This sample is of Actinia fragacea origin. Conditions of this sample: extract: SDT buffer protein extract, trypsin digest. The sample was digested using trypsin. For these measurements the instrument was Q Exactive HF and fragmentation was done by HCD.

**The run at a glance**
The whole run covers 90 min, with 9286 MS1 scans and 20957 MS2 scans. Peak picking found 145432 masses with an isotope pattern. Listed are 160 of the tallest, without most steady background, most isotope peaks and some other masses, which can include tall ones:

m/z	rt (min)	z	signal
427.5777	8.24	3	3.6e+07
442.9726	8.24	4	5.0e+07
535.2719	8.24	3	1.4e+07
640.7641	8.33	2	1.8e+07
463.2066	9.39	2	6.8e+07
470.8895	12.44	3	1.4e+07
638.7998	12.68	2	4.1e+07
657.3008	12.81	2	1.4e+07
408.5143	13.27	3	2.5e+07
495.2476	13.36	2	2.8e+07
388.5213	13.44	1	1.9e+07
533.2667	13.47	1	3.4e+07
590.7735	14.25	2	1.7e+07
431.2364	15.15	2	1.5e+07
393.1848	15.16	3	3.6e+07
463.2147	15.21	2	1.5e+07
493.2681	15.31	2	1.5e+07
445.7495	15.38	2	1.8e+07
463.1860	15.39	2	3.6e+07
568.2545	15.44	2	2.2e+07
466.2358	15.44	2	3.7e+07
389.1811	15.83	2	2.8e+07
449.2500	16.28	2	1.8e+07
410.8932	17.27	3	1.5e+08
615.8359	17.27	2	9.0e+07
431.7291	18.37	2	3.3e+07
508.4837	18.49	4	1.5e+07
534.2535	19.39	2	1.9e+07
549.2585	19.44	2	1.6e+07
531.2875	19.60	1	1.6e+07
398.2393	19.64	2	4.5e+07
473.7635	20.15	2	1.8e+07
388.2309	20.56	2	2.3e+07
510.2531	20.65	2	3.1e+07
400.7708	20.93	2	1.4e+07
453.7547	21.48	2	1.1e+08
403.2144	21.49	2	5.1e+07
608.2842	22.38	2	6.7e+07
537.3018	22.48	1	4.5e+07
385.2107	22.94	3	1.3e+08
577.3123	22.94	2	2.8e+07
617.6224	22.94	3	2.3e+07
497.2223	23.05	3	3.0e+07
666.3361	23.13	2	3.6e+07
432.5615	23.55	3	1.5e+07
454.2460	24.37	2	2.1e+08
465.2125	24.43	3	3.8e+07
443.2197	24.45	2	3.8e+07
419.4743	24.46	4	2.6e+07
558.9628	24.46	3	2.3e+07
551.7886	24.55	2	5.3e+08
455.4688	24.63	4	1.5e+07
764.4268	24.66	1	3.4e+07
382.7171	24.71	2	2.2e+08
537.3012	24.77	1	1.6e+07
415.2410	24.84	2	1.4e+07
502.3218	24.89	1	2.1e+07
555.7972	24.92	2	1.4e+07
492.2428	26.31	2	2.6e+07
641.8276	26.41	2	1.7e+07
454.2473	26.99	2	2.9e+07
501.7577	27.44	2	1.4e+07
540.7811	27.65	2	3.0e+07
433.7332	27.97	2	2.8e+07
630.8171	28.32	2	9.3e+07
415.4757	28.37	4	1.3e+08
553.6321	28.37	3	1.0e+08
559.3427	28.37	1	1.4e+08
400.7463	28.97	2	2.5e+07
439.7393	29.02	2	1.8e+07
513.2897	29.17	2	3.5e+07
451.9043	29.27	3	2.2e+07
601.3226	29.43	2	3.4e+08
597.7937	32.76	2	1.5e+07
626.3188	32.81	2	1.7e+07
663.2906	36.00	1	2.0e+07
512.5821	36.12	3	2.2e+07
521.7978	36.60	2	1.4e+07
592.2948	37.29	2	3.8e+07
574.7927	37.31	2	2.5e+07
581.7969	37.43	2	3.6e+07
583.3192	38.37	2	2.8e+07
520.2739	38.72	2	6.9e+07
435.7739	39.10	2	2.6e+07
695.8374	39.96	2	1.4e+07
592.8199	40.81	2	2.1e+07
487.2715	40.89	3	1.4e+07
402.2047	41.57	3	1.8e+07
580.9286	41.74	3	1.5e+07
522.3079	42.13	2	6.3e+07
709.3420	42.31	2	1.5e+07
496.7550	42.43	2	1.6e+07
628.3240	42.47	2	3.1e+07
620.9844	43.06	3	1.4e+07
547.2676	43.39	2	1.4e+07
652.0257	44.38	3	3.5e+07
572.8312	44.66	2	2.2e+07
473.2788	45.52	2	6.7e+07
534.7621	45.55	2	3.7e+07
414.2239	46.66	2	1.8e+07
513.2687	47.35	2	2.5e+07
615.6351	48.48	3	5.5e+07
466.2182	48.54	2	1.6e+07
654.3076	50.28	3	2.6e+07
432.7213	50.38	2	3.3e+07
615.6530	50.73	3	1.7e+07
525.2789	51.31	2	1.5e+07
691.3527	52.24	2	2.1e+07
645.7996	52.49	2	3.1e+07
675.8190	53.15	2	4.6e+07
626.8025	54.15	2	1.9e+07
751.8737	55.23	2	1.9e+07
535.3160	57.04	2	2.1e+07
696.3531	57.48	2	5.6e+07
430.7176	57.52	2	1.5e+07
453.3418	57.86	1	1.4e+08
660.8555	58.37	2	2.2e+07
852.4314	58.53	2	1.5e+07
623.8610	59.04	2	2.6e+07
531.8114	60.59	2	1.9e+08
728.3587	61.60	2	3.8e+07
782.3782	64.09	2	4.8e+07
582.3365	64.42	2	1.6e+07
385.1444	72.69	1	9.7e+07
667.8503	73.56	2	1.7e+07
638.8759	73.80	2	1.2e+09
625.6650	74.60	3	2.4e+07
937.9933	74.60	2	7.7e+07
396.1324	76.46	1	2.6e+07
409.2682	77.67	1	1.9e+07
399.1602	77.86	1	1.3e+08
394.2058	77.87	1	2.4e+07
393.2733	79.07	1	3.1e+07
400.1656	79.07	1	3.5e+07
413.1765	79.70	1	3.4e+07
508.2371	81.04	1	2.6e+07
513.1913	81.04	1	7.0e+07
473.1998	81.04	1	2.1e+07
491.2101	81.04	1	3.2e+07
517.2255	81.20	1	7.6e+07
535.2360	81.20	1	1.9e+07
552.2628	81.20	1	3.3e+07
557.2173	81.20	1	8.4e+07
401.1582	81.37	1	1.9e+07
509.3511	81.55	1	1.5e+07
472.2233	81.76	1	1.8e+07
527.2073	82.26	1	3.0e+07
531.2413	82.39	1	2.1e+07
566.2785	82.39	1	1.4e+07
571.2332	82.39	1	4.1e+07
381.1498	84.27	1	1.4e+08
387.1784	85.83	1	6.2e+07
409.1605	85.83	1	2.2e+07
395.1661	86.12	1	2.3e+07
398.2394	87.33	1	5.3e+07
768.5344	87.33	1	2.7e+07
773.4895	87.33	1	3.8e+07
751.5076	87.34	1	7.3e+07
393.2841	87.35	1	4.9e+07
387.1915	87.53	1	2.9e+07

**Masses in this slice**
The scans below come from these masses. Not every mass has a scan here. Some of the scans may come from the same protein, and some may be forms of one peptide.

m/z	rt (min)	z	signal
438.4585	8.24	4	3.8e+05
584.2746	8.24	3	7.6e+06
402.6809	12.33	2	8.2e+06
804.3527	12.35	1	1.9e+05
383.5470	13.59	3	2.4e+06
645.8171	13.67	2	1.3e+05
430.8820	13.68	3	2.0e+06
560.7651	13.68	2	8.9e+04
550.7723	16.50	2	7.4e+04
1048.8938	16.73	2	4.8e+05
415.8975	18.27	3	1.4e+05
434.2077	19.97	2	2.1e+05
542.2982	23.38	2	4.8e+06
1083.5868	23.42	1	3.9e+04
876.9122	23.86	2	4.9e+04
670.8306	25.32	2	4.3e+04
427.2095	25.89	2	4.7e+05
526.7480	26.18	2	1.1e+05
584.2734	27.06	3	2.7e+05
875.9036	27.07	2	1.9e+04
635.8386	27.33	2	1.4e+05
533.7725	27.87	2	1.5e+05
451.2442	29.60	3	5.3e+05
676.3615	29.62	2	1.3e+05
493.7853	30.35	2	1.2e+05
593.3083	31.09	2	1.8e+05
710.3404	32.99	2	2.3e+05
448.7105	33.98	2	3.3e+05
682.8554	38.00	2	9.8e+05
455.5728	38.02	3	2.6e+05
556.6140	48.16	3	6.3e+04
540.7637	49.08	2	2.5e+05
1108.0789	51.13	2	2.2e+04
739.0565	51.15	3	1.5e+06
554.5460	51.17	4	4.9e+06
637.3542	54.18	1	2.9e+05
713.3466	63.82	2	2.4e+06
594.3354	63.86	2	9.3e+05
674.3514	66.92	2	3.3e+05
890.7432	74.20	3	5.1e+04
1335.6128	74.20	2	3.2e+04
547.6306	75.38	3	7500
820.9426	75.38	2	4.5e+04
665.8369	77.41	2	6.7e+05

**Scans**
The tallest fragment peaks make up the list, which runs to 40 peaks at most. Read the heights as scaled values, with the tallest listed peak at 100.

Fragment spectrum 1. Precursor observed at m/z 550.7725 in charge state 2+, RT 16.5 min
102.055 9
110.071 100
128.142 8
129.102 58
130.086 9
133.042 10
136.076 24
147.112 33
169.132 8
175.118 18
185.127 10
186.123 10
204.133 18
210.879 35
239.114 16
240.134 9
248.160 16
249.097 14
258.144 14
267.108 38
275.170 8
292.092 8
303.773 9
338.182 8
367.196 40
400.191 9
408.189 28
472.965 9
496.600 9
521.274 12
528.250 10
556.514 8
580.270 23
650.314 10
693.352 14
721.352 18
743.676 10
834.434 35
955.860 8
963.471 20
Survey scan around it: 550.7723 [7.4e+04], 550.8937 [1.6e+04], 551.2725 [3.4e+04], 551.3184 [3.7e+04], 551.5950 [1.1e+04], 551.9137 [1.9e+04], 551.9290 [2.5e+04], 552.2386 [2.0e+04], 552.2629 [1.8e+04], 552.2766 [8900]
Ranked matches:
1) HELAEIC[Carbamidomethyl]TK, 0.99
From: N-acetylgalactosamine kinase-like (LOC116295842, A0A6P8HWA6, Actinia tenebrosa)
What each peak is:
102.055,imm(E)
110.071,imm(H)
129.102,y1-H2O
130.086,y1-NH3
133.042,imm(C(cam))
147.112,y1
185.127,internal LA
239.114,a2
248.160,y2
249.097,b2-H2O
267.108,b2
408.189,y3
521.274,y4
580.270,b5
650.314,y5
693.352,b6
721.352,y6
834.434,y7
963.471,y8

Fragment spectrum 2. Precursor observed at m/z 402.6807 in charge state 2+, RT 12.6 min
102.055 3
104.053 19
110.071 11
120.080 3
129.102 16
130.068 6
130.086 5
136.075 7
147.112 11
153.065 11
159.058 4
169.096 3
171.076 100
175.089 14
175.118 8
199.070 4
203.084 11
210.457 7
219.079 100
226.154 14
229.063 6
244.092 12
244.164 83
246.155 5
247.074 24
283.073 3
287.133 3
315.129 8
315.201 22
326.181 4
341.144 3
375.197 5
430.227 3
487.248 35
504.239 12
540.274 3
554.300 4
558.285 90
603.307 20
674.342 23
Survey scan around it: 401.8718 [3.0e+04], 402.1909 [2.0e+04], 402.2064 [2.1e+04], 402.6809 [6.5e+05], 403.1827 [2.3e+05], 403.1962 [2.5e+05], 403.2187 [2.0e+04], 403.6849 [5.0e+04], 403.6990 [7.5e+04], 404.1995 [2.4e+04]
Ranked matches:
1) DMAGDAPK, 0.99
From: Secreted acidic protein 1A-like isoform X1 (LOC116296529, A0A6P8HVI0, Actinia tenebrosa)
What each peak is:
104.053,imm(M)
129.102,y1-H2O
130.086,y1-NH3
147.112,y1
169.096,internal AP
175.089,internal MA-CO
203.084,internal MA
219.079,a2
226.154,y2-H2O
229.063,b2-H2O
244.092,internal AGD
244.164,y2
247.074,b2
315.129,internal AGDA
315.201,y3
341.144,internal GDAP
430.227,y4
487.248,y5
540.274,y6-H2O
558.285,y6

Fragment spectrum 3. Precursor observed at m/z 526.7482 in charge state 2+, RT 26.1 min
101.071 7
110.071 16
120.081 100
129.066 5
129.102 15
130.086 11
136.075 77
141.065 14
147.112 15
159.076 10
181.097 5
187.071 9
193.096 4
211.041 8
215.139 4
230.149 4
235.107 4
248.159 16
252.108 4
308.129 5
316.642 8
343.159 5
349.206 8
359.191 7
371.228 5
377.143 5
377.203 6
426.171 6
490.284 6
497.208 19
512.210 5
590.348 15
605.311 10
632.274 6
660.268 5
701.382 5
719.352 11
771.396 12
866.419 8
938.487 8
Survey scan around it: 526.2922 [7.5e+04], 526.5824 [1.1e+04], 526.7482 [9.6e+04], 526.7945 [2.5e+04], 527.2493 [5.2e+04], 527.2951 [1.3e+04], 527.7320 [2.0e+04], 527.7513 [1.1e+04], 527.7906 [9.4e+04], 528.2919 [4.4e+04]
Ranked matches:
1) ADFNDIETK, 0.99
From: ADP-ribosylation factor GTPase-activating protein 3-like (LOC116289399, A0A6P8HHS7, Actinia tenebrosa)
What each peak is:
120.081,imm(F)
129.102,y1-H2O
130.086,y1-NH3
147.112,y1
159.076,a2
187.071,b2
230.149,y2-H2O
248.159,y2
343.159,internal NDI
359.191,y3-H2O
377.143,internal DFN
377.203,y3
490.284,y4
605.311,y5
719.352,y6
866.419,y7

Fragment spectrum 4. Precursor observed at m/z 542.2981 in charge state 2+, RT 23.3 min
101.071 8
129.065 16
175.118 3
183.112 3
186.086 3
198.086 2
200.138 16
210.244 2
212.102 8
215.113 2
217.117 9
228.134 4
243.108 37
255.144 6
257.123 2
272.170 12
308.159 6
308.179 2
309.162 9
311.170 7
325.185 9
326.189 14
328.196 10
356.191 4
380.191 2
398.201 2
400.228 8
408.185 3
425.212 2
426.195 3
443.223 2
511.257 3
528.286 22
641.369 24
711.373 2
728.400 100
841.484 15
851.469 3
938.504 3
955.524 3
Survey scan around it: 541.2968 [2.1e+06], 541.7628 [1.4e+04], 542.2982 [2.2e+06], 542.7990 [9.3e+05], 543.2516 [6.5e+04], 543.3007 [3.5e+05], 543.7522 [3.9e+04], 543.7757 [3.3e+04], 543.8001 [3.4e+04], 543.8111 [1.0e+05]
Ranked matches:
1) GANISIQQPR, 0.99
From: Death-associated protein 1-like (LOC116287174, A0A6P8GZT7, Actinia tenebrosa)
What each peak is:
101.071,a2
129.065,b2
175.118,y1
186.086,internal AN
200.138,internal NI-CO
215.113,a3
228.134,internal NI
243.108,b3
255.144,y2-NH3
257.123,internal QQ
272.170,y2
328.196,a4
356.191,b4
400.228,y3
425.212,b5-H2O
426.195,b5-NH3
443.223,b5
511.257,y4-NH3
528.286,y4
641.369,y5
711.373,y6-NH3
728.400,y6
841.484,y7
938.504,y8-NH3
955.524,y8

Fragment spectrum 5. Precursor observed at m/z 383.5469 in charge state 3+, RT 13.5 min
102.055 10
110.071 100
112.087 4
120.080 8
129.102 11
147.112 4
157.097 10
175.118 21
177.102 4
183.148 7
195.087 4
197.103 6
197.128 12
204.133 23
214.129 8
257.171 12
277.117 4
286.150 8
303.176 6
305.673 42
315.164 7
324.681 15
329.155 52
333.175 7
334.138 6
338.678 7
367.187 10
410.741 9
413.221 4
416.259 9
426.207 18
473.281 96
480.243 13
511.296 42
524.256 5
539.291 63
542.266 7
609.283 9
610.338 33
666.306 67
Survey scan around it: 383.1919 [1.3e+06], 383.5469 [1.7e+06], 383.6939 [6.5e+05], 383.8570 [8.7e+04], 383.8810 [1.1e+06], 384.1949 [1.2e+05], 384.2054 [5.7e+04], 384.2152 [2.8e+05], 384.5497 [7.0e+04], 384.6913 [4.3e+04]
Ranked matches:
1) GRDPLHGIQR, 0.99
From: Uncharacterized protein LOC116296656 (LOC116296656, A0A6P8I6C6, Actinia tenebrosa)
What each peak is:
110.071,imm(H)
112.087,imm(R-NH3)
175.118,y1
195.087,internal HG
197.103,b2-NH3
214.129,b2
286.150,y2-NH3
303.176,y2
305.673,y5++
329.155,b3
338.678,b6++
367.187,b7++
410.741,y7++
416.259,y3
426.207,b4
473.281,y4
511.296,a5
539.291,b5
610.338,y5

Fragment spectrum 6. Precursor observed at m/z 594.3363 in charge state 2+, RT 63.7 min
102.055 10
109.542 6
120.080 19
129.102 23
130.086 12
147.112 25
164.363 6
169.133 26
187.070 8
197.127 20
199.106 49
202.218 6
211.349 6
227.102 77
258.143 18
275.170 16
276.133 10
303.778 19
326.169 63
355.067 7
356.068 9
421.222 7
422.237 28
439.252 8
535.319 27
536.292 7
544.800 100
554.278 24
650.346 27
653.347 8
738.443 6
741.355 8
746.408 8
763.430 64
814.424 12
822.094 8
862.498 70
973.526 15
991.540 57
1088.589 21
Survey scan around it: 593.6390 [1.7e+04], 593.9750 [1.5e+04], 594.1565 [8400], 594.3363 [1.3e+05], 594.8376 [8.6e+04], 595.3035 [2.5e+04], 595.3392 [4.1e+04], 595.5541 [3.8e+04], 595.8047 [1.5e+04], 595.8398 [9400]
Ranked matches:
1) VPEVLDIFQK, 0.99
From: Actin-depolymerizing factor 3-like (LOC116290673, A0A6P8HLX2, Actinia tenebrosa)
What each peak is:
102.055,imm(E)
120.080,imm(F)
129.102,y1-H2O
130.086,y1-NH3
147.112,y1
169.133,a2
197.127,b2
199.106,internal PE-CO
227.102,internal PE
258.143,y2-NH3
275.170,y2
276.133,internal FQ
326.169,b3
422.237,y3
439.252,internal PEVL
535.319,y4
536.292,y9-NH3++
544.800,y9++
554.278,internal PEVLD
650.346,y5
653.347,b6
746.408,y6-NH3
763.430,y6
862.498,y7
973.526,y8-H2O
991.540,y8
1088.589,y9

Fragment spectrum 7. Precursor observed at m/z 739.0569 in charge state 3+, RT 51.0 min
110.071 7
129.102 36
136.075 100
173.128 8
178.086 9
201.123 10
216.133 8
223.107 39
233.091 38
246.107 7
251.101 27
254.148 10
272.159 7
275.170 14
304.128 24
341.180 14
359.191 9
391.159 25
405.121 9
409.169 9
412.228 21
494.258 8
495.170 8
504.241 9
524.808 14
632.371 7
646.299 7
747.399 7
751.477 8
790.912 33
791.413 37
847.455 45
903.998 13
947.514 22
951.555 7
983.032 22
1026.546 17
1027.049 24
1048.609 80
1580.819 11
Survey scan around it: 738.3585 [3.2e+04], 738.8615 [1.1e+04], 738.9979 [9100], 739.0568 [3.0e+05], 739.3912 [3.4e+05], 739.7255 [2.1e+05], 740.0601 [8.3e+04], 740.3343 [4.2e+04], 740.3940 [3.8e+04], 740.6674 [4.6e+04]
Ranked matches:
1) YSASIISDDSKPAELLLHGAK, 0.99
From: Uncharacterized protein LOC116296656 (LOC116296656, A0A6P8I6C6, Actinia tenebrosa)
What each peak is:
110.071,imm(H)
129.102,y1-H2O
136.075,imm(Y)
201.123,y2-NH3
216.133,internal SK
223.107,a2
233.091,b2-H2O
246.107,internal SAS
251.101,b2
254.148,internal ASI-H2O
272.159,internal ASI
275.170,y3
304.128,b3-H2O
359.191,internal SASI
391.159,b4-H2O
405.121,internal SDDS
409.169,b4
412.228,y4
504.241,b5-H2O
524.808,y10++
632.371,y12++
747.399,y14++
751.477,y7
790.912,y15++
791.413,y15++ M+1
847.455,y16++
903.998,y17++
947.514,y18++
951.555,y9
983.032,y19++
1026.546,y20++
1027.049,y20++ M+1
1048.609,y10
1580.819,y15

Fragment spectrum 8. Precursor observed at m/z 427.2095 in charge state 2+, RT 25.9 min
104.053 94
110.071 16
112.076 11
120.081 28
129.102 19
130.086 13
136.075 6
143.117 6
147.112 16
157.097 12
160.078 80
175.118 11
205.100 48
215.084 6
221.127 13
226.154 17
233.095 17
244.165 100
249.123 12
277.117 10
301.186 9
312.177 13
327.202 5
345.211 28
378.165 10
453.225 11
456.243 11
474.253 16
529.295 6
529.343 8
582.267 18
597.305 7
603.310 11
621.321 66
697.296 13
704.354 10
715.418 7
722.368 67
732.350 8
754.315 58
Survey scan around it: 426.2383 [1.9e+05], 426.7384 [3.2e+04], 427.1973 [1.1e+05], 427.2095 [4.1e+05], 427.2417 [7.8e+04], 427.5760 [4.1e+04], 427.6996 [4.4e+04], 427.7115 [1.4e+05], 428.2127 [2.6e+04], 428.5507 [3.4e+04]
Ranked matches:
1) MTFETPK, 0.99
From: Marginal zone B- and B1-cell-specific protein-like (LOC116292285, A0A6P8HKK5, Actinia tenebrosa)
What each peak is:
104.053,imm(M)
120.081,imm(F)
129.102,y1-H2O
130.086,y1-NH3
147.112,y1
205.100,a2
215.084,b2-H2O
221.127,internal TF-CO
226.154,y2-H2O
233.095,b2
244.165,y2
249.123,internal TF
277.117,internal FE
327.202,y3-H2O
345.211,y3
378.165,internal TFE
456.243,y4-H2O
474.253,y4
603.310,y5-H2O
621.321,y5
704.354,y6-H2O
722.368,y6

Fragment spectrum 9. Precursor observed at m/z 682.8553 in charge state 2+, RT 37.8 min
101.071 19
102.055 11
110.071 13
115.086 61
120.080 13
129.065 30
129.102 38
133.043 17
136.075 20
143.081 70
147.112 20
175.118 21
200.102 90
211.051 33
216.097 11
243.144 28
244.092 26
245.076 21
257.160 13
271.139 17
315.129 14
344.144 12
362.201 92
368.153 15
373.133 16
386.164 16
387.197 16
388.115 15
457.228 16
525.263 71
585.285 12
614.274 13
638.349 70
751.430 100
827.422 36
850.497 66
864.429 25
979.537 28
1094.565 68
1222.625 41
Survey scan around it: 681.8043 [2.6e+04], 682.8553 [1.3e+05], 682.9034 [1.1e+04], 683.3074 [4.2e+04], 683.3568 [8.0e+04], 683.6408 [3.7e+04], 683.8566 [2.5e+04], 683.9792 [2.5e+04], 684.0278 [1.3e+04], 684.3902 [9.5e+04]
Ranked matches:
1) AAGADEVILYSQK, 0.99
From: Uncharacterized protein LOC116307088 (LOC116307088, A0A6P8J0U0, Actinia tenebrosa)
What each peak is:
101.071,imm(Q)
102.055,imm(E)
115.086,a2
129.065,internal AG
129.102,y1-H2O
136.075,imm(Y)
143.081,b2
147.112,y1
200.102,b3
216.097,internal SQ
243.144,a4
244.092,internal GAD
245.076,internal DE
257.160,y2-H2O
271.139,b4
315.129,internal AGAD
344.144,internal DEV
362.201,y3
368.153,b5-H2O
373.133,internal GADE
386.164,b5
457.228,internal DEVI
525.263,y4
614.274,b7
638.349,y5
751.430,y6
850.497,y7
979.537,y8
1094.565,y9
1222.625,y11

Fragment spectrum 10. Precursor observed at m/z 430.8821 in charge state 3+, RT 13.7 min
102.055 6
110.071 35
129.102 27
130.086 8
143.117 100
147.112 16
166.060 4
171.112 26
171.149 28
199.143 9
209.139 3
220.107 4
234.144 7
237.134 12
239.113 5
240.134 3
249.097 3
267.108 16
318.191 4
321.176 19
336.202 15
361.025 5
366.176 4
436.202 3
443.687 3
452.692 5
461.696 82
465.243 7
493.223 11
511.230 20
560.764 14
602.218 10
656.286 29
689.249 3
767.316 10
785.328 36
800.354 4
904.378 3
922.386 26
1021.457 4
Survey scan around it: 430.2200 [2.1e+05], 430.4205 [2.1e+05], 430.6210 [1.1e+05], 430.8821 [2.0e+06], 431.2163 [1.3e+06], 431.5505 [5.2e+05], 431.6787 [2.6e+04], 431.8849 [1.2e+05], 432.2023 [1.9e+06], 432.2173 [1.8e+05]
Ranked matches:
1) AVVVHEYGDSSK, 0.99
From: Uncharacterized protein LOC116307088 (LOC116307088, A0A6P8J0U0, Actinia tenebrosa)
What each peak is:
102.055,imm(E)
110.071,imm(H)
129.102,y1-H2O
130.086,y1-NH3
143.117,a2
147.112,y1
171.112,b2
171.149,internal VV-CO
199.143,internal VV
209.139,internal VH-CO
234.144,y2
237.134,internal VH
239.113,internal HE-CO
249.097,internal HE-H2O
267.108,internal HE
321.176,y3
336.202,internal VVH
366.176,internal VHE
436.202,y4
452.692,y8-H2O++
461.696,y8++
465.243,internal VVHE
493.223,y5
511.230,y9++
560.764,y10++
656.286,y6
767.316,y7-H2O
785.328,y7
904.378,y8-H2O
922.386,y8
1021.457,y9

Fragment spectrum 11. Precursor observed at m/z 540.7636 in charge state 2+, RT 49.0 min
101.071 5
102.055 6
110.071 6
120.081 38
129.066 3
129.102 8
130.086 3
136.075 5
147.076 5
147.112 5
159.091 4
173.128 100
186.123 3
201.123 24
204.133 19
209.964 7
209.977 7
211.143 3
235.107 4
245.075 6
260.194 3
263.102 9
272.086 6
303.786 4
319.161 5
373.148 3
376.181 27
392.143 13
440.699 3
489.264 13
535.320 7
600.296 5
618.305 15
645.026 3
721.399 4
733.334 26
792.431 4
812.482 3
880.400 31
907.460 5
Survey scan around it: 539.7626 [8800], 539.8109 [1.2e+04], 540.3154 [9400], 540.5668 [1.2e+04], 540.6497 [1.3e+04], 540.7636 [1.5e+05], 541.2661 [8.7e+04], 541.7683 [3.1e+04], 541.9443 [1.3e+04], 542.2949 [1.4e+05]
Ranked matches:
1) SLFDEIGDGK, 0.99
From: Myosin-2 essential light chain-like (LOC116306524, A0A6P8J4P7, Actinia tenebrosa)
What each peak is:
102.055,imm(E)
120.081,imm(F)
129.102,y1-H2O
130.086,y1-NH3
147.112,y1
173.128,a2
186.123,y2-H2O
201.123,b2
204.133,y2
235.107,internal FD-CO
245.075,internal DE
263.102,internal FD
319.161,y3
376.181,y4
392.143,internal FDE
440.699,y8++
489.264,y5
600.296,y6-H2O
618.305,y6
733.334,y7
880.400,y8

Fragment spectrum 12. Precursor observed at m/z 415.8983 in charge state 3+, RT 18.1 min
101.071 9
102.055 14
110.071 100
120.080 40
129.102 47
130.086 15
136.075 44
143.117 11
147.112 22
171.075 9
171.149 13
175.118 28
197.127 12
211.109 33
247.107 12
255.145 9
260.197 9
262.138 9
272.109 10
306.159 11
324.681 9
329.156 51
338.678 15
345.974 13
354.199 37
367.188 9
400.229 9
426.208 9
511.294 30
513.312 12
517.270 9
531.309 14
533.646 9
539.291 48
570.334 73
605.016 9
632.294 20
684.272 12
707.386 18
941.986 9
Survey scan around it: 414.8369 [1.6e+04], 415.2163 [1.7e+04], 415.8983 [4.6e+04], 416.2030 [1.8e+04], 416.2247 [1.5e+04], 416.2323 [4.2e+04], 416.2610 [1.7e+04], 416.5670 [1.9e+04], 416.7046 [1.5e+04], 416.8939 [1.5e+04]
Against scan 5, the neutral mass is about 97.05 Da heavier. The peaks in common include that scan's b3, b4, b5, b6++ and b7++. Shifted by that mass, divided by the ion's charge: scan 5's y2 to 400.229 (y3 here), y3 to 513.312 (y4 here), y4 to 570.334 (y5 here), y5 to 707.386 (y6 here), y5++ to 354.199 (y6++ here).
Ranked matches:
1) GRDPLHGIQRP, 0.99
From: Uncharacterized protein LOC116296656 (LOC116296656, A0A6P8I6C6, Actinia tenebrosa)
What each peak is:
101.071,imm(Q)
110.071,imm(H)
255.145,y2-NH3
329.156,b3
338.678,b6++
354.199,y6++
367.188,b7++
400.229,y3
426.208,b4
511.294,a5
513.312,y4
539.291,b5
570.334,y5
707.386,y6

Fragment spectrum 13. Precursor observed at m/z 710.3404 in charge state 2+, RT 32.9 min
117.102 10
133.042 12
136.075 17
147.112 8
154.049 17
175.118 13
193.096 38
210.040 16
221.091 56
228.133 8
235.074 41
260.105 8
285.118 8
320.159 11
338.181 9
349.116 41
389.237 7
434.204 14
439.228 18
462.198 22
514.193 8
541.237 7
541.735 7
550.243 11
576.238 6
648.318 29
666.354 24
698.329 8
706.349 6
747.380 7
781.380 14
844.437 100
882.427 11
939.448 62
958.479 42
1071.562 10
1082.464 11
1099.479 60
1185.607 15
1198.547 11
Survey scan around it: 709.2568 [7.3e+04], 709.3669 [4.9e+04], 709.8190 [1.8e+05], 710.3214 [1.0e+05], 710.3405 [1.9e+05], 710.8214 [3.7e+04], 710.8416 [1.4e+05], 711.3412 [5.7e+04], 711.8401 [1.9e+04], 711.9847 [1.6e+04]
Ranked matches:
1) SM[Oxidation]NLNPVGSDLEK, 0.99
From: Myosin-2 essential light chain-like (LOC116306524, A0A6P8J4P7, Actinia tenebrosa)
What each peak is:
147.112,y1
228.133,internal NL
235.074,b2
285.118,b3-CH4SO
349.116,b3
389.237,y3
434.204,a4
439.228,internal NLNP
462.198,b4
576.238,b5
648.318,y6
747.380,y7
844.437,y8
958.479,y9
1071.562,y10
1185.607,y11

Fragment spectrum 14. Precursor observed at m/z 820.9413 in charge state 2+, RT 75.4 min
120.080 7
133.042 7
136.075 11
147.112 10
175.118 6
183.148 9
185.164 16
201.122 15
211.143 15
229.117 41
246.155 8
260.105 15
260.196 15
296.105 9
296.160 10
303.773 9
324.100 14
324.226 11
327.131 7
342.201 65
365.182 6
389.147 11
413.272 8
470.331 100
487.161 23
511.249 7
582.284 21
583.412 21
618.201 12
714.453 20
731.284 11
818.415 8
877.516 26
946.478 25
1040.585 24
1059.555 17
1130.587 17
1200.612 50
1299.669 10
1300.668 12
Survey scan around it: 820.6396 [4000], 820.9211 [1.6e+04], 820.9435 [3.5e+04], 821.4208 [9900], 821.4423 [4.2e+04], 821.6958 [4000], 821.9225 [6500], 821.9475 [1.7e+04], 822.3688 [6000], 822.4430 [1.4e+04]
Ranked matches:
1) LDLVC[Carbamidomethyl]YYMLPIIK, 0.99
From: Prosaposin-like (LOC116306814, A0A6P8IZZ5, Actinia tenebrosa)
What each peak is:
133.042,imm(C(cam))
136.075,imm(Y)
147.112,y1
183.148,internal LP-CO
201.122,a2
211.143,internal LP
229.117,b2
260.105,internal VC[Carbamidomethyl]
260.196,y2
296.105,internal C[Carbamidomethyl]Y-CO
324.100,internal C[Carbamidomethyl]Y
324.226,internal LPI
327.131,internal YY
342.201,b3
470.331,y4
487.161,internal C[Carbamidomethyl]YY
583.412,y5
618.201,internal C[Carbamidomethyl]YYM
714.453,y6
877.516,y7
1040.585,y8
1200.612,y9
1299.669,y10
1300.668,y10 M+1

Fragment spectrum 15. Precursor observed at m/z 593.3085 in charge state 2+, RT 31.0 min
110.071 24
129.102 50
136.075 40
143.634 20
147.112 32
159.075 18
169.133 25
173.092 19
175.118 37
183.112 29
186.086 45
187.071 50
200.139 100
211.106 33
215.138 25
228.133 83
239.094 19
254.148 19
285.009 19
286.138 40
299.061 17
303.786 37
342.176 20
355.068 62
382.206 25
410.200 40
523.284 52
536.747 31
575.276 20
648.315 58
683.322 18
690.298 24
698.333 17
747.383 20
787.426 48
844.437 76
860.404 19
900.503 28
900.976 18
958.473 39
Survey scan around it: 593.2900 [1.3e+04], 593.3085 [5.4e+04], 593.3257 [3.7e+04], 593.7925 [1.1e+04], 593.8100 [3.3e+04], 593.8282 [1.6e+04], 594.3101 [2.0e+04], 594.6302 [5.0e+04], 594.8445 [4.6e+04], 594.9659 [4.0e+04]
Compared with scan 13, this peptide measures about 234.06 Da lighter. Shared peaks include that scan's y1, y6, y7, y8 and y9. Moved by the same mass: that scan's b4 to 228.133 (b2 here), b5 to 342.176 (b3 here).
Ranked matches:
1) NLNPVGSDLEK, 0.99
From: Myosin-2 essential light chain-like (LOC116306524, A0A6P8J4P7, Actinia tenebrosa)
What each peak is:
129.102,y1-H2O
147.112,y1
200.139,a2
211.106,b2-NH3
228.133,b2
254.148,internal PVG
342.176,b3
648.315,y6
747.383,y7
844.437,y8
958.473,y9

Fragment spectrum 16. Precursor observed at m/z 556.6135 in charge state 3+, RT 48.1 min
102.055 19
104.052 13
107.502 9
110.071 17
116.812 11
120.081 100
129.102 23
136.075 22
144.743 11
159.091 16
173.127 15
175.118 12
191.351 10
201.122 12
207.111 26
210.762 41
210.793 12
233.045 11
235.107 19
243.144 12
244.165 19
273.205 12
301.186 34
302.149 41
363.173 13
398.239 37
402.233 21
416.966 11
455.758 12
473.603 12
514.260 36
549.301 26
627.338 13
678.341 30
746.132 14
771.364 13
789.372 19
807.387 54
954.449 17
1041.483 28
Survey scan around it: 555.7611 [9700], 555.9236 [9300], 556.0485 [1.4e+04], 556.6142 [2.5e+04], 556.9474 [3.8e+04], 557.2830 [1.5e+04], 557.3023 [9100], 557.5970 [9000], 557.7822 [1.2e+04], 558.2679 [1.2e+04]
Ranked matches:
1) NKDGVISFEEFTGPK, 0.99
From: peptidylprolyl isomerase (LOC116294251, A0A6P8HPY9, Actinia tenebrosa)
What each peak is:
102.055,imm(E)
120.081,imm(F)
129.102,y1-H2O
173.127,internal IS-CO
201.122,internal IS
207.111,internal SF-CO
235.107,internal SF
243.144,b2
244.165,y2
301.186,y3
402.233,y4
514.260,b5
549.301,y5
627.338,b6
678.341,y6
789.372,y7-H2O
807.387,y7
954.449,y8
1041.483,y9

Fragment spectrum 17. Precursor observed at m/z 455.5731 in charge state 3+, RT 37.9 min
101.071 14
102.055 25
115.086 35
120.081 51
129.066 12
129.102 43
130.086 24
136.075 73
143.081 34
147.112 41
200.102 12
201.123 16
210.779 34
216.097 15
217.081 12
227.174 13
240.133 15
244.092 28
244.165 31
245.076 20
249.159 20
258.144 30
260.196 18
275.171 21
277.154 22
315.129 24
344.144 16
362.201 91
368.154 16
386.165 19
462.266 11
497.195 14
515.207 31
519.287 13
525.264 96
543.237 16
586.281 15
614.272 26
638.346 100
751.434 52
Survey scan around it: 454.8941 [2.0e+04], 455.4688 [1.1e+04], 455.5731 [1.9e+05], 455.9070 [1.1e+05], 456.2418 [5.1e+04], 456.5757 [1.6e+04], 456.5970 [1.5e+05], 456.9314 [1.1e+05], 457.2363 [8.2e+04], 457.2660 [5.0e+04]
Same neutral mass as scan 9, in a different charge state and at about the same time. The peaks in common include scan 9's b3, b5, b7, y1, y3, y4, y5 and y6.
Ranked matches:
1) AAGADEVILYSQK, 0.99
From: Uncharacterized protein LOC116307088 (LOC116307088, A0A6P8J0U0, Actinia tenebrosa)
What each peak is:
101.071,imm(Q)
102.055,imm(E)
115.086,a2
129.066,internal AG
129.102,y1-H2O
130.086,y1-NH3
136.075,imm(Y)
143.081,b2
147.112,y1
200.102,b3
216.097,internal SQ
217.081,internal DE-CO
227.174,internal IL
244.092,internal GAD
245.076,internal DE
249.159,internal LY-CO
258.144,y2-NH3
275.171,y2
277.154,internal LY
315.129,internal AGAD
344.144,internal DEV
362.201,y3
368.154,b5-H2O
386.165,b5
497.195,b6-H2O
515.207,b6
525.264,y4
586.281,a7
614.272,b7
638.346,y5
751.434,y6

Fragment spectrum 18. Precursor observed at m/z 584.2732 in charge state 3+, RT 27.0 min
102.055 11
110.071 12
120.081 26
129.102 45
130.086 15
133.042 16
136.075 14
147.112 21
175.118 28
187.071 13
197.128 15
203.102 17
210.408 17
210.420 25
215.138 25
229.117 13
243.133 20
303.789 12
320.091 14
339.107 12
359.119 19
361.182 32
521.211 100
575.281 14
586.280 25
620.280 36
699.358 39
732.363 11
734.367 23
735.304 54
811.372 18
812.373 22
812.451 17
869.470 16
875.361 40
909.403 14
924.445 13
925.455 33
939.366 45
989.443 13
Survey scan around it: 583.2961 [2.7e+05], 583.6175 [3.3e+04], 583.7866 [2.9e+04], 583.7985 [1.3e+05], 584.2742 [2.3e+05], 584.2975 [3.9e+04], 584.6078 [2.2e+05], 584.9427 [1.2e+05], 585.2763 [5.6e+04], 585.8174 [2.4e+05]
Ranked matches:
1) VKDNEIIGM[Oxidation]DVC[Carbamidomethyl]GER, 0.98
From: Uncharacterized protein LOC116296656 (LOC116296656, A0A6P8I6C6, Actinia tenebrosa)
What each peak is:
102.055,imm(E)
133.042,imm(C(cam))
175.118,y1
187.071,internal GE
215.138,internal EI-CO
243.133,internal EI
320.091,internal GM[Oxidation]D
359.119,internal DNE
361.182,y3
521.211,y4
586.280,b5
620.280,y5
699.358,b6
735.304,y6
812.451,b7
869.470,b8
875.361,y8-CH4SO
939.366,y8

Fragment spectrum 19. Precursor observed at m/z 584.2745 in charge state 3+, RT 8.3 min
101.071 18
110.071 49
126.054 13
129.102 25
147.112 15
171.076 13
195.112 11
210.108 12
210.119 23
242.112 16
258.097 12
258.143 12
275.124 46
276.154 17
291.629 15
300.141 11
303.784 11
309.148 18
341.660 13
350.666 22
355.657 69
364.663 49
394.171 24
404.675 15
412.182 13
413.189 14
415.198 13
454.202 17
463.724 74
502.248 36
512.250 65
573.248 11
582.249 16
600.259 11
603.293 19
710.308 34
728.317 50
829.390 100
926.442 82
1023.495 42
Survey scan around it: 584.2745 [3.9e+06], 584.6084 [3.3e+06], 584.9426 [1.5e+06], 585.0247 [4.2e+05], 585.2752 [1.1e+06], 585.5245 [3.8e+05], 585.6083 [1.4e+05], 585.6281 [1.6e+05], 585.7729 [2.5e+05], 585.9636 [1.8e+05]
Ranked matches:
1) HHHTSQPPPETPEEK, 0.99
From: Death-associated protein 1-like (LOC116287174, A0A6P8GZT7, Actinia tenebrosa)
What each peak is:
101.071,imm(Q)
110.071,imm(H)
129.102,y1-H2O
147.112,y1
195.112,internal PP
258.143,y2-H2O
275.124,b2
276.154,y2
291.629,b5-H2O++
355.657,b6-H2O++
364.663,b6++
394.171,b3-H2O
404.675,b7-NH3++
412.182,b3
413.189,b7++
415.198,y7++
454.202,internal HTSQ
463.724,y8++
502.248,y4
512.250,y9++
582.249,b5-H2O
600.259,b5
603.293,y5
710.308,b6-H2O
728.317,b6
829.390,y7
926.442,y8
1023.495,y9

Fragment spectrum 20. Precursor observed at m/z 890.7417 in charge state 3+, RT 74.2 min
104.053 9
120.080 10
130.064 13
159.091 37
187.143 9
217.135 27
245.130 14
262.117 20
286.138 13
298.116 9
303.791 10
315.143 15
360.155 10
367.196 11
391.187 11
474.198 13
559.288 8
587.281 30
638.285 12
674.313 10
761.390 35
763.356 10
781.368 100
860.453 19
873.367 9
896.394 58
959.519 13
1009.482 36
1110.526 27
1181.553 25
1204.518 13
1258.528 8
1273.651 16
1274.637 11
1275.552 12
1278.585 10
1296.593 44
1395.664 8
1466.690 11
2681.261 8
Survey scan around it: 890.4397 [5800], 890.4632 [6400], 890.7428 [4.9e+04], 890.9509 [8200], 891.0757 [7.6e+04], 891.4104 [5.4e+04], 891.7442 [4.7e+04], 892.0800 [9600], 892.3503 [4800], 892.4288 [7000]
Ranked matches:
1) MIDNLSSEWQAVDATIDPTSEGYK, 0.99
From: Uncharacterized protein LOC116296656 (LOC116296656, A0A6P8I6C6, Actinia tenebrosa)
What each peak is:
104.053,imm(M)
159.091,imm(W)
217.135,a2
245.130,b2
286.138,internal AVD
315.143,internal WQ
360.155,b3
367.196,y3
391.187,y7++
474.198,b4
559.288,a5
587.281,b5
674.313,b6
763.356,y7-H2O
781.368,y7
873.367,b8-NH3
896.394,y8
1009.482,y9
1110.526,y10
1181.553,y11
1204.518,b10
1258.528,b11-NH3
1275.552,b11
1278.585,y12-H2O
1296.593,y12
1395.664,y13
1466.690,y14

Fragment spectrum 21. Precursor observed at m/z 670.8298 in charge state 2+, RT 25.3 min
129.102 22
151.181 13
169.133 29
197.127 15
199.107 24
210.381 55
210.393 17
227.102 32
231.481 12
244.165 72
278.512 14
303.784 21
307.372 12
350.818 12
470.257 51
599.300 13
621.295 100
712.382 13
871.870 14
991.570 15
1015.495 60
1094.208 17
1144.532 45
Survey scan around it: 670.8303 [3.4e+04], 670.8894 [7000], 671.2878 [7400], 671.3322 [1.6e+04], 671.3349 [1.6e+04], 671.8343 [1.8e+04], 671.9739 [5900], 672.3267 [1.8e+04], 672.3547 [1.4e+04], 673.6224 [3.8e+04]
Ranked matches:
1) VPESSELEPEPK, 0.99
From: Secreted acidic protein 1A-like isoform X1 (LOC116296529, A0A6P8HVI0, Actinia tenebrosa)
What each peak is:
129.102,y1-H2O
169.133,a2
197.127,b2
199.107,internal PE-CO
227.102,internal PE
244.165,y2
470.257,y4
599.300,y5
621.295,y11++
712.382,y6
1015.495,y9
1144.532,y10

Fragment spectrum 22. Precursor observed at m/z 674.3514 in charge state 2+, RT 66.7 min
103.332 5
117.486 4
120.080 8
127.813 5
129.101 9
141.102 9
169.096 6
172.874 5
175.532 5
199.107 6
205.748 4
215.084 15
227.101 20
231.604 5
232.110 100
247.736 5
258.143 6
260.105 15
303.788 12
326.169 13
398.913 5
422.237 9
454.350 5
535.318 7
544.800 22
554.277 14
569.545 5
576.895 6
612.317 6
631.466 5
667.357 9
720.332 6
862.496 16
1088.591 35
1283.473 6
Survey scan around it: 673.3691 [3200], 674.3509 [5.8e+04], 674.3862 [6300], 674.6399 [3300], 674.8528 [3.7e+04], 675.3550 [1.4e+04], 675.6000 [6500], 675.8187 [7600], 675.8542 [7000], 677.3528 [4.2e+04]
Relative to scan 6, this peptide measures about 160.03 Da heavier. Recurring here: scan 6's y3, y4, y7, y9 and y9++.
Ranked matches:
1) C[Carbamidomethyl]VPEVLDIFQK, 0.90
From: Actin-depolymerizing factor 3-like (LOC116290673, A0A6P8HLX2, Actinia tenebrosa)
What each peak is:
120.080,imm(F)
129.101,y1-H2O
199.107,internal PE-CO
227.101,internal PE
232.110,a2
258.143,y2-NH3
260.105,b2
326.169,internal VPE
422.237,y3
535.318,y4
544.800,y9++
554.277,internal PEVLD
667.357,internal PEVLDI
862.496,y7
1088.591,y9

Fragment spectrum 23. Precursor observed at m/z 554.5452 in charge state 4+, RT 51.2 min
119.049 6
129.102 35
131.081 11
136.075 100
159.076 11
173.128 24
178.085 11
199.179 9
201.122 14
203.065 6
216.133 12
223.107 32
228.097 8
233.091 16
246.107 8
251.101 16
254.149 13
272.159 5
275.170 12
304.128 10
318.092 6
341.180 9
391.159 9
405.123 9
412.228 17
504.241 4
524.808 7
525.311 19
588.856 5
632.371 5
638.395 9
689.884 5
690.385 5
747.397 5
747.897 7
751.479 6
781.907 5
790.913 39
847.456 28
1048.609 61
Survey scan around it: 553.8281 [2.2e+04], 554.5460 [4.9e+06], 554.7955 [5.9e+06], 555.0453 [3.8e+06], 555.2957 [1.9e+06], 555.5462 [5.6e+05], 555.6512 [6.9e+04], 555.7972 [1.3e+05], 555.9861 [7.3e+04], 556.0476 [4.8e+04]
Same neutral mass as scan 7, at another charge and at about the same time. Recurring here: scan 7's y4, y7, y10, y10++, y12++, y14++, y15++ and y16++.
Ranked matches:
1) YSASIISDDSKPAELLLHGAK, 0.99
From: Uncharacterized protein LOC116296656 (LOC116296656, A0A6P8I6C6, Actinia tenebrosa)
What each peak is:
129.102,y1-H2O
131.081,internal SA-CO
136.075,imm(Y)
159.076,internal SA
201.122,y2-NH3
203.065,internal SD
216.133,internal SK
223.107,a2
228.097,internal SAS-H2O
233.091,b2-H2O
246.107,internal SAS
251.101,b2
254.149,internal ASI-H2O
272.159,internal ASI
275.170,y3
304.128,b3-H2O
318.092,internal SDD
391.159,b4-H2O
405.123,internal SDDS
412.228,y4
504.241,b5-H2O
524.808,y10++
525.311,y5
588.856,y11++
632.371,y12++
638.395,y6
689.884,y13++
690.385,y13++ M+1
747.397,y14++
747.897,y14++ M+1
751.479,y7
781.907,y15-H2O++
790.913,y15++
847.456,y16++
1048.609,y10

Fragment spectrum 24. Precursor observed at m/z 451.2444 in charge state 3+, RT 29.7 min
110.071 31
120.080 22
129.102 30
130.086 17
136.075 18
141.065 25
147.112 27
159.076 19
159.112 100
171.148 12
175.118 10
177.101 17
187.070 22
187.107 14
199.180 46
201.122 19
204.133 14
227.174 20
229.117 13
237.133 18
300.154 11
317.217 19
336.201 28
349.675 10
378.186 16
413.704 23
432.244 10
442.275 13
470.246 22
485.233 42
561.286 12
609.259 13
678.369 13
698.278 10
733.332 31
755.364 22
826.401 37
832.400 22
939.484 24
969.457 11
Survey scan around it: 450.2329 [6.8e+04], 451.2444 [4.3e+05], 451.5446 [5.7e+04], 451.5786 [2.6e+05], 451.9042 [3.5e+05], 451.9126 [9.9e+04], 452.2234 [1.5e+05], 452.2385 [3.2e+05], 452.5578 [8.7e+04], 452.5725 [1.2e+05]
Ranked matches:
1) ADIILAGHEDVAK, 0.99
From: Myosin-2 essential light chain-like (LOC116306524, A0A6P8J4P7, Actinia tenebrosa)
What each peak is:
110.071,imm(H)
129.102,y1-H2O
130.086,y1-NH3
147.112,y1
159.076,a2
159.112,y3++
187.070,b2
199.180,internal II-CO
201.122,y2-NH3
227.174,internal II
229.117,internal DI
300.154,b3
317.217,y3
349.675,y6++
378.186,y7++
413.704,y8++
432.244,y4
470.246,y9++
561.286,y5
755.364,y7
826.401,y8
939.484,y9

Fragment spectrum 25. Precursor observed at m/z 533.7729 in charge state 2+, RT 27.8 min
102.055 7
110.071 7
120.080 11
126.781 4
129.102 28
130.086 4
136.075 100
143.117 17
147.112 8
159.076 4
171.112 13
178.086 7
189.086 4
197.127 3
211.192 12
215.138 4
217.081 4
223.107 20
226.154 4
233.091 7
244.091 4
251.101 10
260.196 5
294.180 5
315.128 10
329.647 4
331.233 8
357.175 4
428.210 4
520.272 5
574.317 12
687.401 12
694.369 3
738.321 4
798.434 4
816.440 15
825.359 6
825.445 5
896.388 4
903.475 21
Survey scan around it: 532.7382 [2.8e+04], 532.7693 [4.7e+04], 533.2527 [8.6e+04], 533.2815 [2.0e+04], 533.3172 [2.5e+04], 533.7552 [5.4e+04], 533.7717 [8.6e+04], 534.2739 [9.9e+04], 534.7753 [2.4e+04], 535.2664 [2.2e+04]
Ranked matches: unassigned

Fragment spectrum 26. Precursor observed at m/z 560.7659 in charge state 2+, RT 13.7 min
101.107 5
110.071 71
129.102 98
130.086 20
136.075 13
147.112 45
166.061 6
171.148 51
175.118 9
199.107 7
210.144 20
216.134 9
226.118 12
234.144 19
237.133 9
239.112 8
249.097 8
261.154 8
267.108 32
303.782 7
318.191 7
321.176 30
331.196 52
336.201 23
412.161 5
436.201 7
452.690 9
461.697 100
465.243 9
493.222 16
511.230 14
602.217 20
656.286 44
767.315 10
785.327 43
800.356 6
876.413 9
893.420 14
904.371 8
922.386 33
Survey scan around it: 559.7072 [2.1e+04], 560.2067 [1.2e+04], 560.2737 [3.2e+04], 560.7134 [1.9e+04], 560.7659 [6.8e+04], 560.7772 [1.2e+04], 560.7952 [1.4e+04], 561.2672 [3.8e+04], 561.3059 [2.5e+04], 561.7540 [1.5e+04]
Relative to scan 10, this peptide measures about 170.11 Da lighter. The two peak together, so the shorter may have broken off the longer in the ion source. Recurring here: scan 10's y3, y4, y5, y6, y7, y8, y8++ and y9++.
Ranked matches:
1) VVHEYGDSSK, 0.99
From: Uncharacterized protein LOC116307088 (LOC116307088, A0A6P8J0U0, Actinia tenebrosa)
What each peak is:
101.107,imm(K)
110.071,imm(H)
129.102,y1-H2O
130.086,y1-NH3
136.075,imm(Y)
147.112,y1
171.148,a2
216.134,y2-H2O
234.144,y2
237.133,internal VH
239.112,internal HE-CO
249.097,internal HE-H2O
267.108,internal HE
318.191,b3-H2O
321.176,y3
336.201,b3
436.201,y4
452.690,y8-H2O++
461.697,y8++
465.243,b4
493.222,y5
511.230,y9++
656.286,y6
767.315,y7-H2O
785.327,y7
800.356,b7
904.371,y8-H2O
922.386,y8

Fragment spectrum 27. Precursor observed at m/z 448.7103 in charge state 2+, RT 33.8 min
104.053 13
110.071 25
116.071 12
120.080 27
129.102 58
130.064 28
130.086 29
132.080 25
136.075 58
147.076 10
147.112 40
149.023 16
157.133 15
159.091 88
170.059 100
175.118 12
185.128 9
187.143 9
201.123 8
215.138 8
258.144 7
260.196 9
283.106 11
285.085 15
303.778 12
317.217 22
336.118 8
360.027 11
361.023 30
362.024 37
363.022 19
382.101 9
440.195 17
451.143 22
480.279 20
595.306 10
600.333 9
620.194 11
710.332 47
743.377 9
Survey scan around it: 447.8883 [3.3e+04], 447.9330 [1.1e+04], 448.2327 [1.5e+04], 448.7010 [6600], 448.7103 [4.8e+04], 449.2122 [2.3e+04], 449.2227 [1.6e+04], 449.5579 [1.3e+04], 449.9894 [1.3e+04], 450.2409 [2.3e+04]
Ranked matches:
1) WDDYGIK, 0.99
From: Marginal zone B- and B1-cell-specific protein-like (LOC116292285, A0A6P8HKK5, Actinia tenebrosa)
What each peak is:
129.102,y1-H2O
130.086,y1-NH3
136.075,imm(Y)
147.112,y1
159.091,imm(W)
260.196,y2
317.217,y3
336.118,internal DYG
440.195,prec-NH3++
451.143,internal DDYG
480.279,y4
595.306,y5
710.332,y6

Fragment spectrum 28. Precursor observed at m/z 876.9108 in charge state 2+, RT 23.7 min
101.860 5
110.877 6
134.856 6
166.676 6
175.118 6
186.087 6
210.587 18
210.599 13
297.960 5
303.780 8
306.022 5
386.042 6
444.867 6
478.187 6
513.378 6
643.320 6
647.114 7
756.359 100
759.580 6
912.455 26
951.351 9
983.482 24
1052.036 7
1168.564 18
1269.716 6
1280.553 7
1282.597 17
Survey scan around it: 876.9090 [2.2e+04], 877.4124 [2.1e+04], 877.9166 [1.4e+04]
Ranked matches:
1) GQDGLNGQAGVP[Oxidation]GPQGER, 0.40
From: Collagen alpha-1(I) chain-like isoform X1 (LOC116299574, A0A6P8IAA5, Actinia tenebrosa), if the peptide is right
What each peak is:
175.118,y1
186.087,b2
643.320,y6
756.359,y7
912.455,y9
983.482,y10
1168.564,y12
1282.597,y13

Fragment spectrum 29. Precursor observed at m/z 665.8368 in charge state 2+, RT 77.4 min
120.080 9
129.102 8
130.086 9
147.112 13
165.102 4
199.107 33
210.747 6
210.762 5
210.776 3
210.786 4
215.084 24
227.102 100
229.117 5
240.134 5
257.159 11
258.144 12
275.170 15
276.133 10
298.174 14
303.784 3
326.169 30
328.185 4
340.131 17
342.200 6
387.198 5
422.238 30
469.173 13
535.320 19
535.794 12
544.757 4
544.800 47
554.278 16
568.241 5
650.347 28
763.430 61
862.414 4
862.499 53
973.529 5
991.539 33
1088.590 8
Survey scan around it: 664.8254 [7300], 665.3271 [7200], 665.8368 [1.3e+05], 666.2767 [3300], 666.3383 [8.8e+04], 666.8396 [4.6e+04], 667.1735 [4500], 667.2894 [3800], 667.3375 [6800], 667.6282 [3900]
Against scan 22, the neutral mass is about 17.03 Da lighter. Recurring here: scan 22's y3, y4, y7, y9 and y9++.
Ranked matches:
1) C[Pyro-carbamidomethyl]VPEVLDIFQK, 0.75
From: Actin-depolymerizing factor 3-like (LOC116290673, A0A6P8HLX2, Actinia tenebrosa), if the peptide is right
What each peak is:
120.080,imm(F)
129.102,y1-H2O
130.086,y1-NH3
147.112,y1
199.107,internal PE-CO
215.084,a2
227.102,internal PE
229.117,internal EV
257.159,y2-H2O
258.144,y2-NH3
275.170,y2
276.133,internal FQ
326.169,internal VPE
328.185,internal VLD
340.131,b3
342.200,internal EVL
422.238,y3
469.173,b4
535.320,y4
535.794,y9-H2O++
544.800,y9++
554.278,internal PEVLD
568.241,b5
650.347,y5
763.430,y6
862.499,y7
973.529,y8-H2O
991.539,y8
1088.590,y9

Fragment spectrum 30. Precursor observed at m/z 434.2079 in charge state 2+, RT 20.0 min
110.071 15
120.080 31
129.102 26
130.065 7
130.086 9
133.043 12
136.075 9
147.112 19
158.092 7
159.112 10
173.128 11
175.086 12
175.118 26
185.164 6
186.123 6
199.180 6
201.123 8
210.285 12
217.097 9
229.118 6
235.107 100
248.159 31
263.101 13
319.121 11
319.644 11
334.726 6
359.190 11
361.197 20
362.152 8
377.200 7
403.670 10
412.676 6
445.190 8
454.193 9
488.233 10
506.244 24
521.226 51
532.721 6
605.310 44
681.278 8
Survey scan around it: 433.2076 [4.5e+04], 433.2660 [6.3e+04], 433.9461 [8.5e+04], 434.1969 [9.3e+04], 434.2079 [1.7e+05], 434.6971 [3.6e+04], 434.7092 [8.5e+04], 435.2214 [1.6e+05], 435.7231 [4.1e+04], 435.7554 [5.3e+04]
Ranked matches:
1) DFVEETK, 0.98
From: Uncharacterized protein LOC116307088 (LOC116307088, A0A6P8J0U0, Actinia tenebrosa)
What each peak is:
120.080,imm(F)
129.102,y1-H2O
130.086,y1-NH3
147.112,y1
201.123,internal VE-CO
229.118,internal VE
235.107,a2
248.159,y2
263.101,b2
359.190,y3-H2O
377.200,y3
488.233,y4-H2O
506.244,y4
605.310,y5

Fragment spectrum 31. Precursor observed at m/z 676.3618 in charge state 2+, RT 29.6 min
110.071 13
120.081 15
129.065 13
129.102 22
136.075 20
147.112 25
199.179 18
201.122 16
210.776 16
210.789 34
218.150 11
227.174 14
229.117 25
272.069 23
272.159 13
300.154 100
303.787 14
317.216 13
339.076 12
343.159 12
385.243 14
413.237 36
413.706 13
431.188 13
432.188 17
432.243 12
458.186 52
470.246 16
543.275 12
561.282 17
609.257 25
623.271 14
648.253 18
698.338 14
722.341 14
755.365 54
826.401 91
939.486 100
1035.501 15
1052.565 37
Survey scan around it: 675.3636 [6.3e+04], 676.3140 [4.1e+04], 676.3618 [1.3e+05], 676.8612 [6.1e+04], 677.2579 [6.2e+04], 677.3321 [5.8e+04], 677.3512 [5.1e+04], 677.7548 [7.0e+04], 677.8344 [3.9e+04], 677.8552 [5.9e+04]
Same neutral mass as scan 24, in a different charge state and at about the same time. Shared peaks include that scan's y3, y4, y5, y7, y8, y8++, y9 and y9++.
Ranked matches:
1) ADIILAGHEDVAK, 0.99
From: Myosin-2 essential light chain-like (LOC116306524, A0A6P8J4P7, Actinia tenebrosa)
What each peak is:
110.071,imm(H)
129.065,internal AG
129.102,y1-H2O
147.112,y1
199.179,internal II-CO
201.122,y2-NH3
218.150,y2
227.174,internal II
229.117,internal DI
272.159,a3
300.154,b3
317.216,y3
385.243,a4
413.237,b4
413.706,y8++
432.243,y4
470.246,y9++
543.275,y5-H2O
561.282,y5
698.338,y6
755.365,y7
826.401,y8
939.486,y9
1035.501,b10
1052.565,y10

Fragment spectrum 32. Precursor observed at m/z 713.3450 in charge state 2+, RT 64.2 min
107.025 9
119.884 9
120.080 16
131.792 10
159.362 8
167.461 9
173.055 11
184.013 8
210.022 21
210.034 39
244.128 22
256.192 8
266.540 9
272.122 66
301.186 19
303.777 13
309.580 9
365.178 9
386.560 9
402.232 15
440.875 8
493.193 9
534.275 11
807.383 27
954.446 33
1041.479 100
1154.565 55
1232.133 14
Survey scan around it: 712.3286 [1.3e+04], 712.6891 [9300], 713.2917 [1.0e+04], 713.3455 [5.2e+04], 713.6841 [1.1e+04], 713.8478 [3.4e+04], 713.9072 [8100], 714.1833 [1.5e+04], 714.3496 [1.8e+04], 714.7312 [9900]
Relative to scan 16, the neutral mass is about 242.14 Da lighter. Recurring here: scan 16's y3, y4, y7, y8 and y9. Moved by the same mass: scan 16's b5 to 272.122 (b3 here).
Ranked matches:
1) DGVISFEEFTGPK, 0.99
From: peptidylprolyl isomerase (LOC116294251, A0A6P8HPY9, Actinia tenebrosa)
What each peak is:
120.080,imm(F)
173.055,b2
244.128,a3
272.122,b3
301.186,y3
402.232,y4
493.193,internal SFEE
807.383,y7
954.446,y8
1041.479,y9
1154.565,y10

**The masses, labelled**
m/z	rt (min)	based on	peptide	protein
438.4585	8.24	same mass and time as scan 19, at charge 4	HHHTSQPPPETPEEK	Death-associated protein 1-like (A0A6P8GZT7)
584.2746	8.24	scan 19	HHHTSQPPPETPEEK	Death-associated protein 1-like (A0A6P8GZT7)
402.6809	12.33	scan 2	DMAGDAPK	Secreted acidic protein 1A-like isoform X1 (A0A6P8HVI0)
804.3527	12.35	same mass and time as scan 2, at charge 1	DMAGDAPK	Secreted acidic protein 1A-like isoform X1 (A0A6P8HVI0)
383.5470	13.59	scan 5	GRDPLHGIQR	Uncharacterized protein LOC116296656 (A0A6P8I6C6)
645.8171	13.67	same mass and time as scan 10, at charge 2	AVVVHEYGDSSK	Uncharacterized protein LOC116307088 (A0A6P8J0U0)
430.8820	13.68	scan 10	AVVVHEYGDSSK	Uncharacterized protein LOC116307088 (A0A6P8J0U0)
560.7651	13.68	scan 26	VVHEYGDSSK	Uncharacterized protein LOC116307088 (A0A6P8J0U0)
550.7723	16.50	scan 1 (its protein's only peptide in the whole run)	HELAEIC[Carbamidomethyl]TK	N-acetylgalactosamine kinase-like (A0A6P8HWA6) (rests on one peptide)
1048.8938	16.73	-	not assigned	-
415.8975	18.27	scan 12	GRDPLHGIQRP	Uncharacterized protein LOC116296656 (A0A6P8I6C6)
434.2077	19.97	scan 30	DFVEETK	Uncharacterized protein LOC116307088 (A0A6P8J0U0)
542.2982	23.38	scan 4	GANISIQQPR	Death-associated protein 1-like (A0A6P8GZT7)
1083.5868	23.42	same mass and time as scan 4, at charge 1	GANISIQQPR	Death-associated protein 1-like (A0A6P8GZT7)
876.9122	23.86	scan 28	GQDGLNGQAGVP[Oxidation]GPQGER (only a guess)	Collagen alpha-1(I) chain-like isoform X1 (A0A6P8IAA5), if the peptide is right
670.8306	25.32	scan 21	VPESSELEPEPK	Secreted acidic protein 1A-like isoform X1 (A0A6P8HVI0)
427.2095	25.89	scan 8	MTFETPK	Marginal zone B- and B1-cell-specific protein-like (A0A6P8HKK5)
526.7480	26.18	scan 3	ADFNDIETK	ADP-ribosylation factor GTPase-activating protein 3-like (A0A6P8HHS7)
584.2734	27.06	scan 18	VKDNEIIGM[Oxidation]DVC[Carbamidomethyl]GER	Uncharacterized protein LOC116296656 (A0A6P8I6C6)
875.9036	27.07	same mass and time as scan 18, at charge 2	VKDNEIIGM[Oxidation]DVC[Carbamidomethyl]GER	Uncharacterized protein LOC116296656 (A0A6P8I6C6)
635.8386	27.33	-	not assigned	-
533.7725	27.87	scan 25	not assigned	-
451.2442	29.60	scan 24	ADIILAGHEDVAK	Myosin-2 essential light chain-like (A0A6P8J4P7)
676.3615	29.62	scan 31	ADIILAGHEDVAK	Myosin-2 essential light chain-like (A0A6P8J4P7)
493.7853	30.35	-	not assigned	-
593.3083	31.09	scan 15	NLNPVGSDLEK	Myosin-2 essential light chain-like (A0A6P8J4P7)
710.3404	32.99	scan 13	SM[Oxidation]NLNPVGSDLEK	Myosin-2 essential light chain-like (A0A6P8J4P7)
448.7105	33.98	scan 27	WDDYGIK	Marginal zone B- and B1-cell-specific protein-like (A0A6P8HKK5)
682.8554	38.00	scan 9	AAGADEVILYSQK	Uncharacterized protein LOC116307088 (A0A6P8J0U0)
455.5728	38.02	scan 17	AAGADEVILYSQK	Uncharacterized protein LOC116307088 (A0A6P8J0U0)
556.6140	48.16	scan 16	NKDGVISFEEFTGPK	peptidylprolyl isomerase (A0A6P8HPY9)
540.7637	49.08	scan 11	SLFDEIGDGK	Myosin-2 essential light chain-like (A0A6P8J4P7)
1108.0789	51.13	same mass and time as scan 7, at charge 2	YSASIISDDSKPAELLLHGAK	Uncharacterized protein LOC116296656 (A0A6P8I6C6)
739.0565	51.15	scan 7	YSASIISDDSKPAELLLHGAK	Uncharacterized protein LOC116296656 (A0A6P8I6C6)
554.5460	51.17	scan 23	YSASIISDDSKPAELLLHGAK	Uncharacterized protein LOC116296656 (A0A6P8I6C6)
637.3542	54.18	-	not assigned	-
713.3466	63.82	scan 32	DGVISFEEFTGPK	peptidylprolyl isomerase (A0A6P8HPY9)
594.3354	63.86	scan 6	VPEVLDIFQK	Actin-depolymerizing factor 3-like (A0A6P8HLX2)
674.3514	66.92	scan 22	C[Carbamidomethyl]VPEVLDIFQK	Actin-depolymerizing factor 3-like (A0A6P8HLX2)
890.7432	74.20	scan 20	MIDNLSSEWQAVDATIDPTSEGYK	Uncharacterized protein LOC116296656 (A0A6P8I6C6)
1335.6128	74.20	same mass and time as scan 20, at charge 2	MIDNLSSEWQAVDATIDPTSEGYK	Uncharacterized protein LOC116296656 (A0A6P8I6C6)
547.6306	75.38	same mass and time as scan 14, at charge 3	LDLVC[Carbamidomethyl]YYMLPIIK	Prosaposin-like (A0A6P8IZZ5)
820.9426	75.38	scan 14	LDLVC[Carbamidomethyl]YYMLPIIK	Prosaposin-like (A0A6P8IZZ5)
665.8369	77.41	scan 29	C[Pyro-carbamidomethyl]VPEVLDIFQK (uncertain)	Actin-depolymerizing factor 3-like (A0A6P8HLX2), if the peptide is right

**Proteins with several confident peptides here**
- Scans 2 and 21: 2 peptides of Secreted acidic protein 1A-like isoform X1 (LOC116296529, A0A6P8HVI0, Actinia tenebrosa). These scans cover residues 39-58 of its 316 residues.
- Scans 4 and 19: 2 peptides of Death-associated protein 1-like (LOC116287174, A0A6P8GZT7, Actinia tenebrosa). These scans cover residues 29-43 and 100-109 of its 111 residues.
- Scans 5, 7, 12, 18, 20 and 23: 5 peptides of Uncharacterized protein LOC116296656 (LOC116296656, A0A6P8I6C6, Actinia tenebrosa). These scans cover residues 19-42, 61-92 and 96-110 of its 115 residues.
- Scans 6 and 22: 2 peptides of Actin-depolymerizing factor 3-like (LOC116290673, A0A6P8HLX2, Actinia tenebrosa). These scans cover residues 8-18 of its 144 residues. Scan 29 may belong here too.
- Scans 8 and 27: 2 peptides of Marginal zone B- and B1-cell-specific protein-like (LOC116292285, A0A6P8HKK5, Actinia tenebrosa). These scans cover residues 25-31 and 97-103 of its 199 residues.
- Scans 9, 10, 17, 26 and 30: 4 peptides of Uncharacterized protein LOC116307088 (LOC116307088, A0A6P8J0U0, Actinia tenebrosa). These scans cover residues 33-44 and 213-232 of its 354 residues.
- Scans 11, 13, 15, 24 and 31: 4 peptides of Myosin-2 essential light chain-like (LOC116306524, A0A6P8J4P7, Actinia tenebrosa). These scans cover residues 17-26, 38-50 and 121-133 of its 148 residues.
- Scans 16 and 32: 2 peptides of peptidylprolyl isomerase (LOC116294251, A0A6P8HPY9, Actinia tenebrosa). These scans cover residues 190-204 of its 208 residues.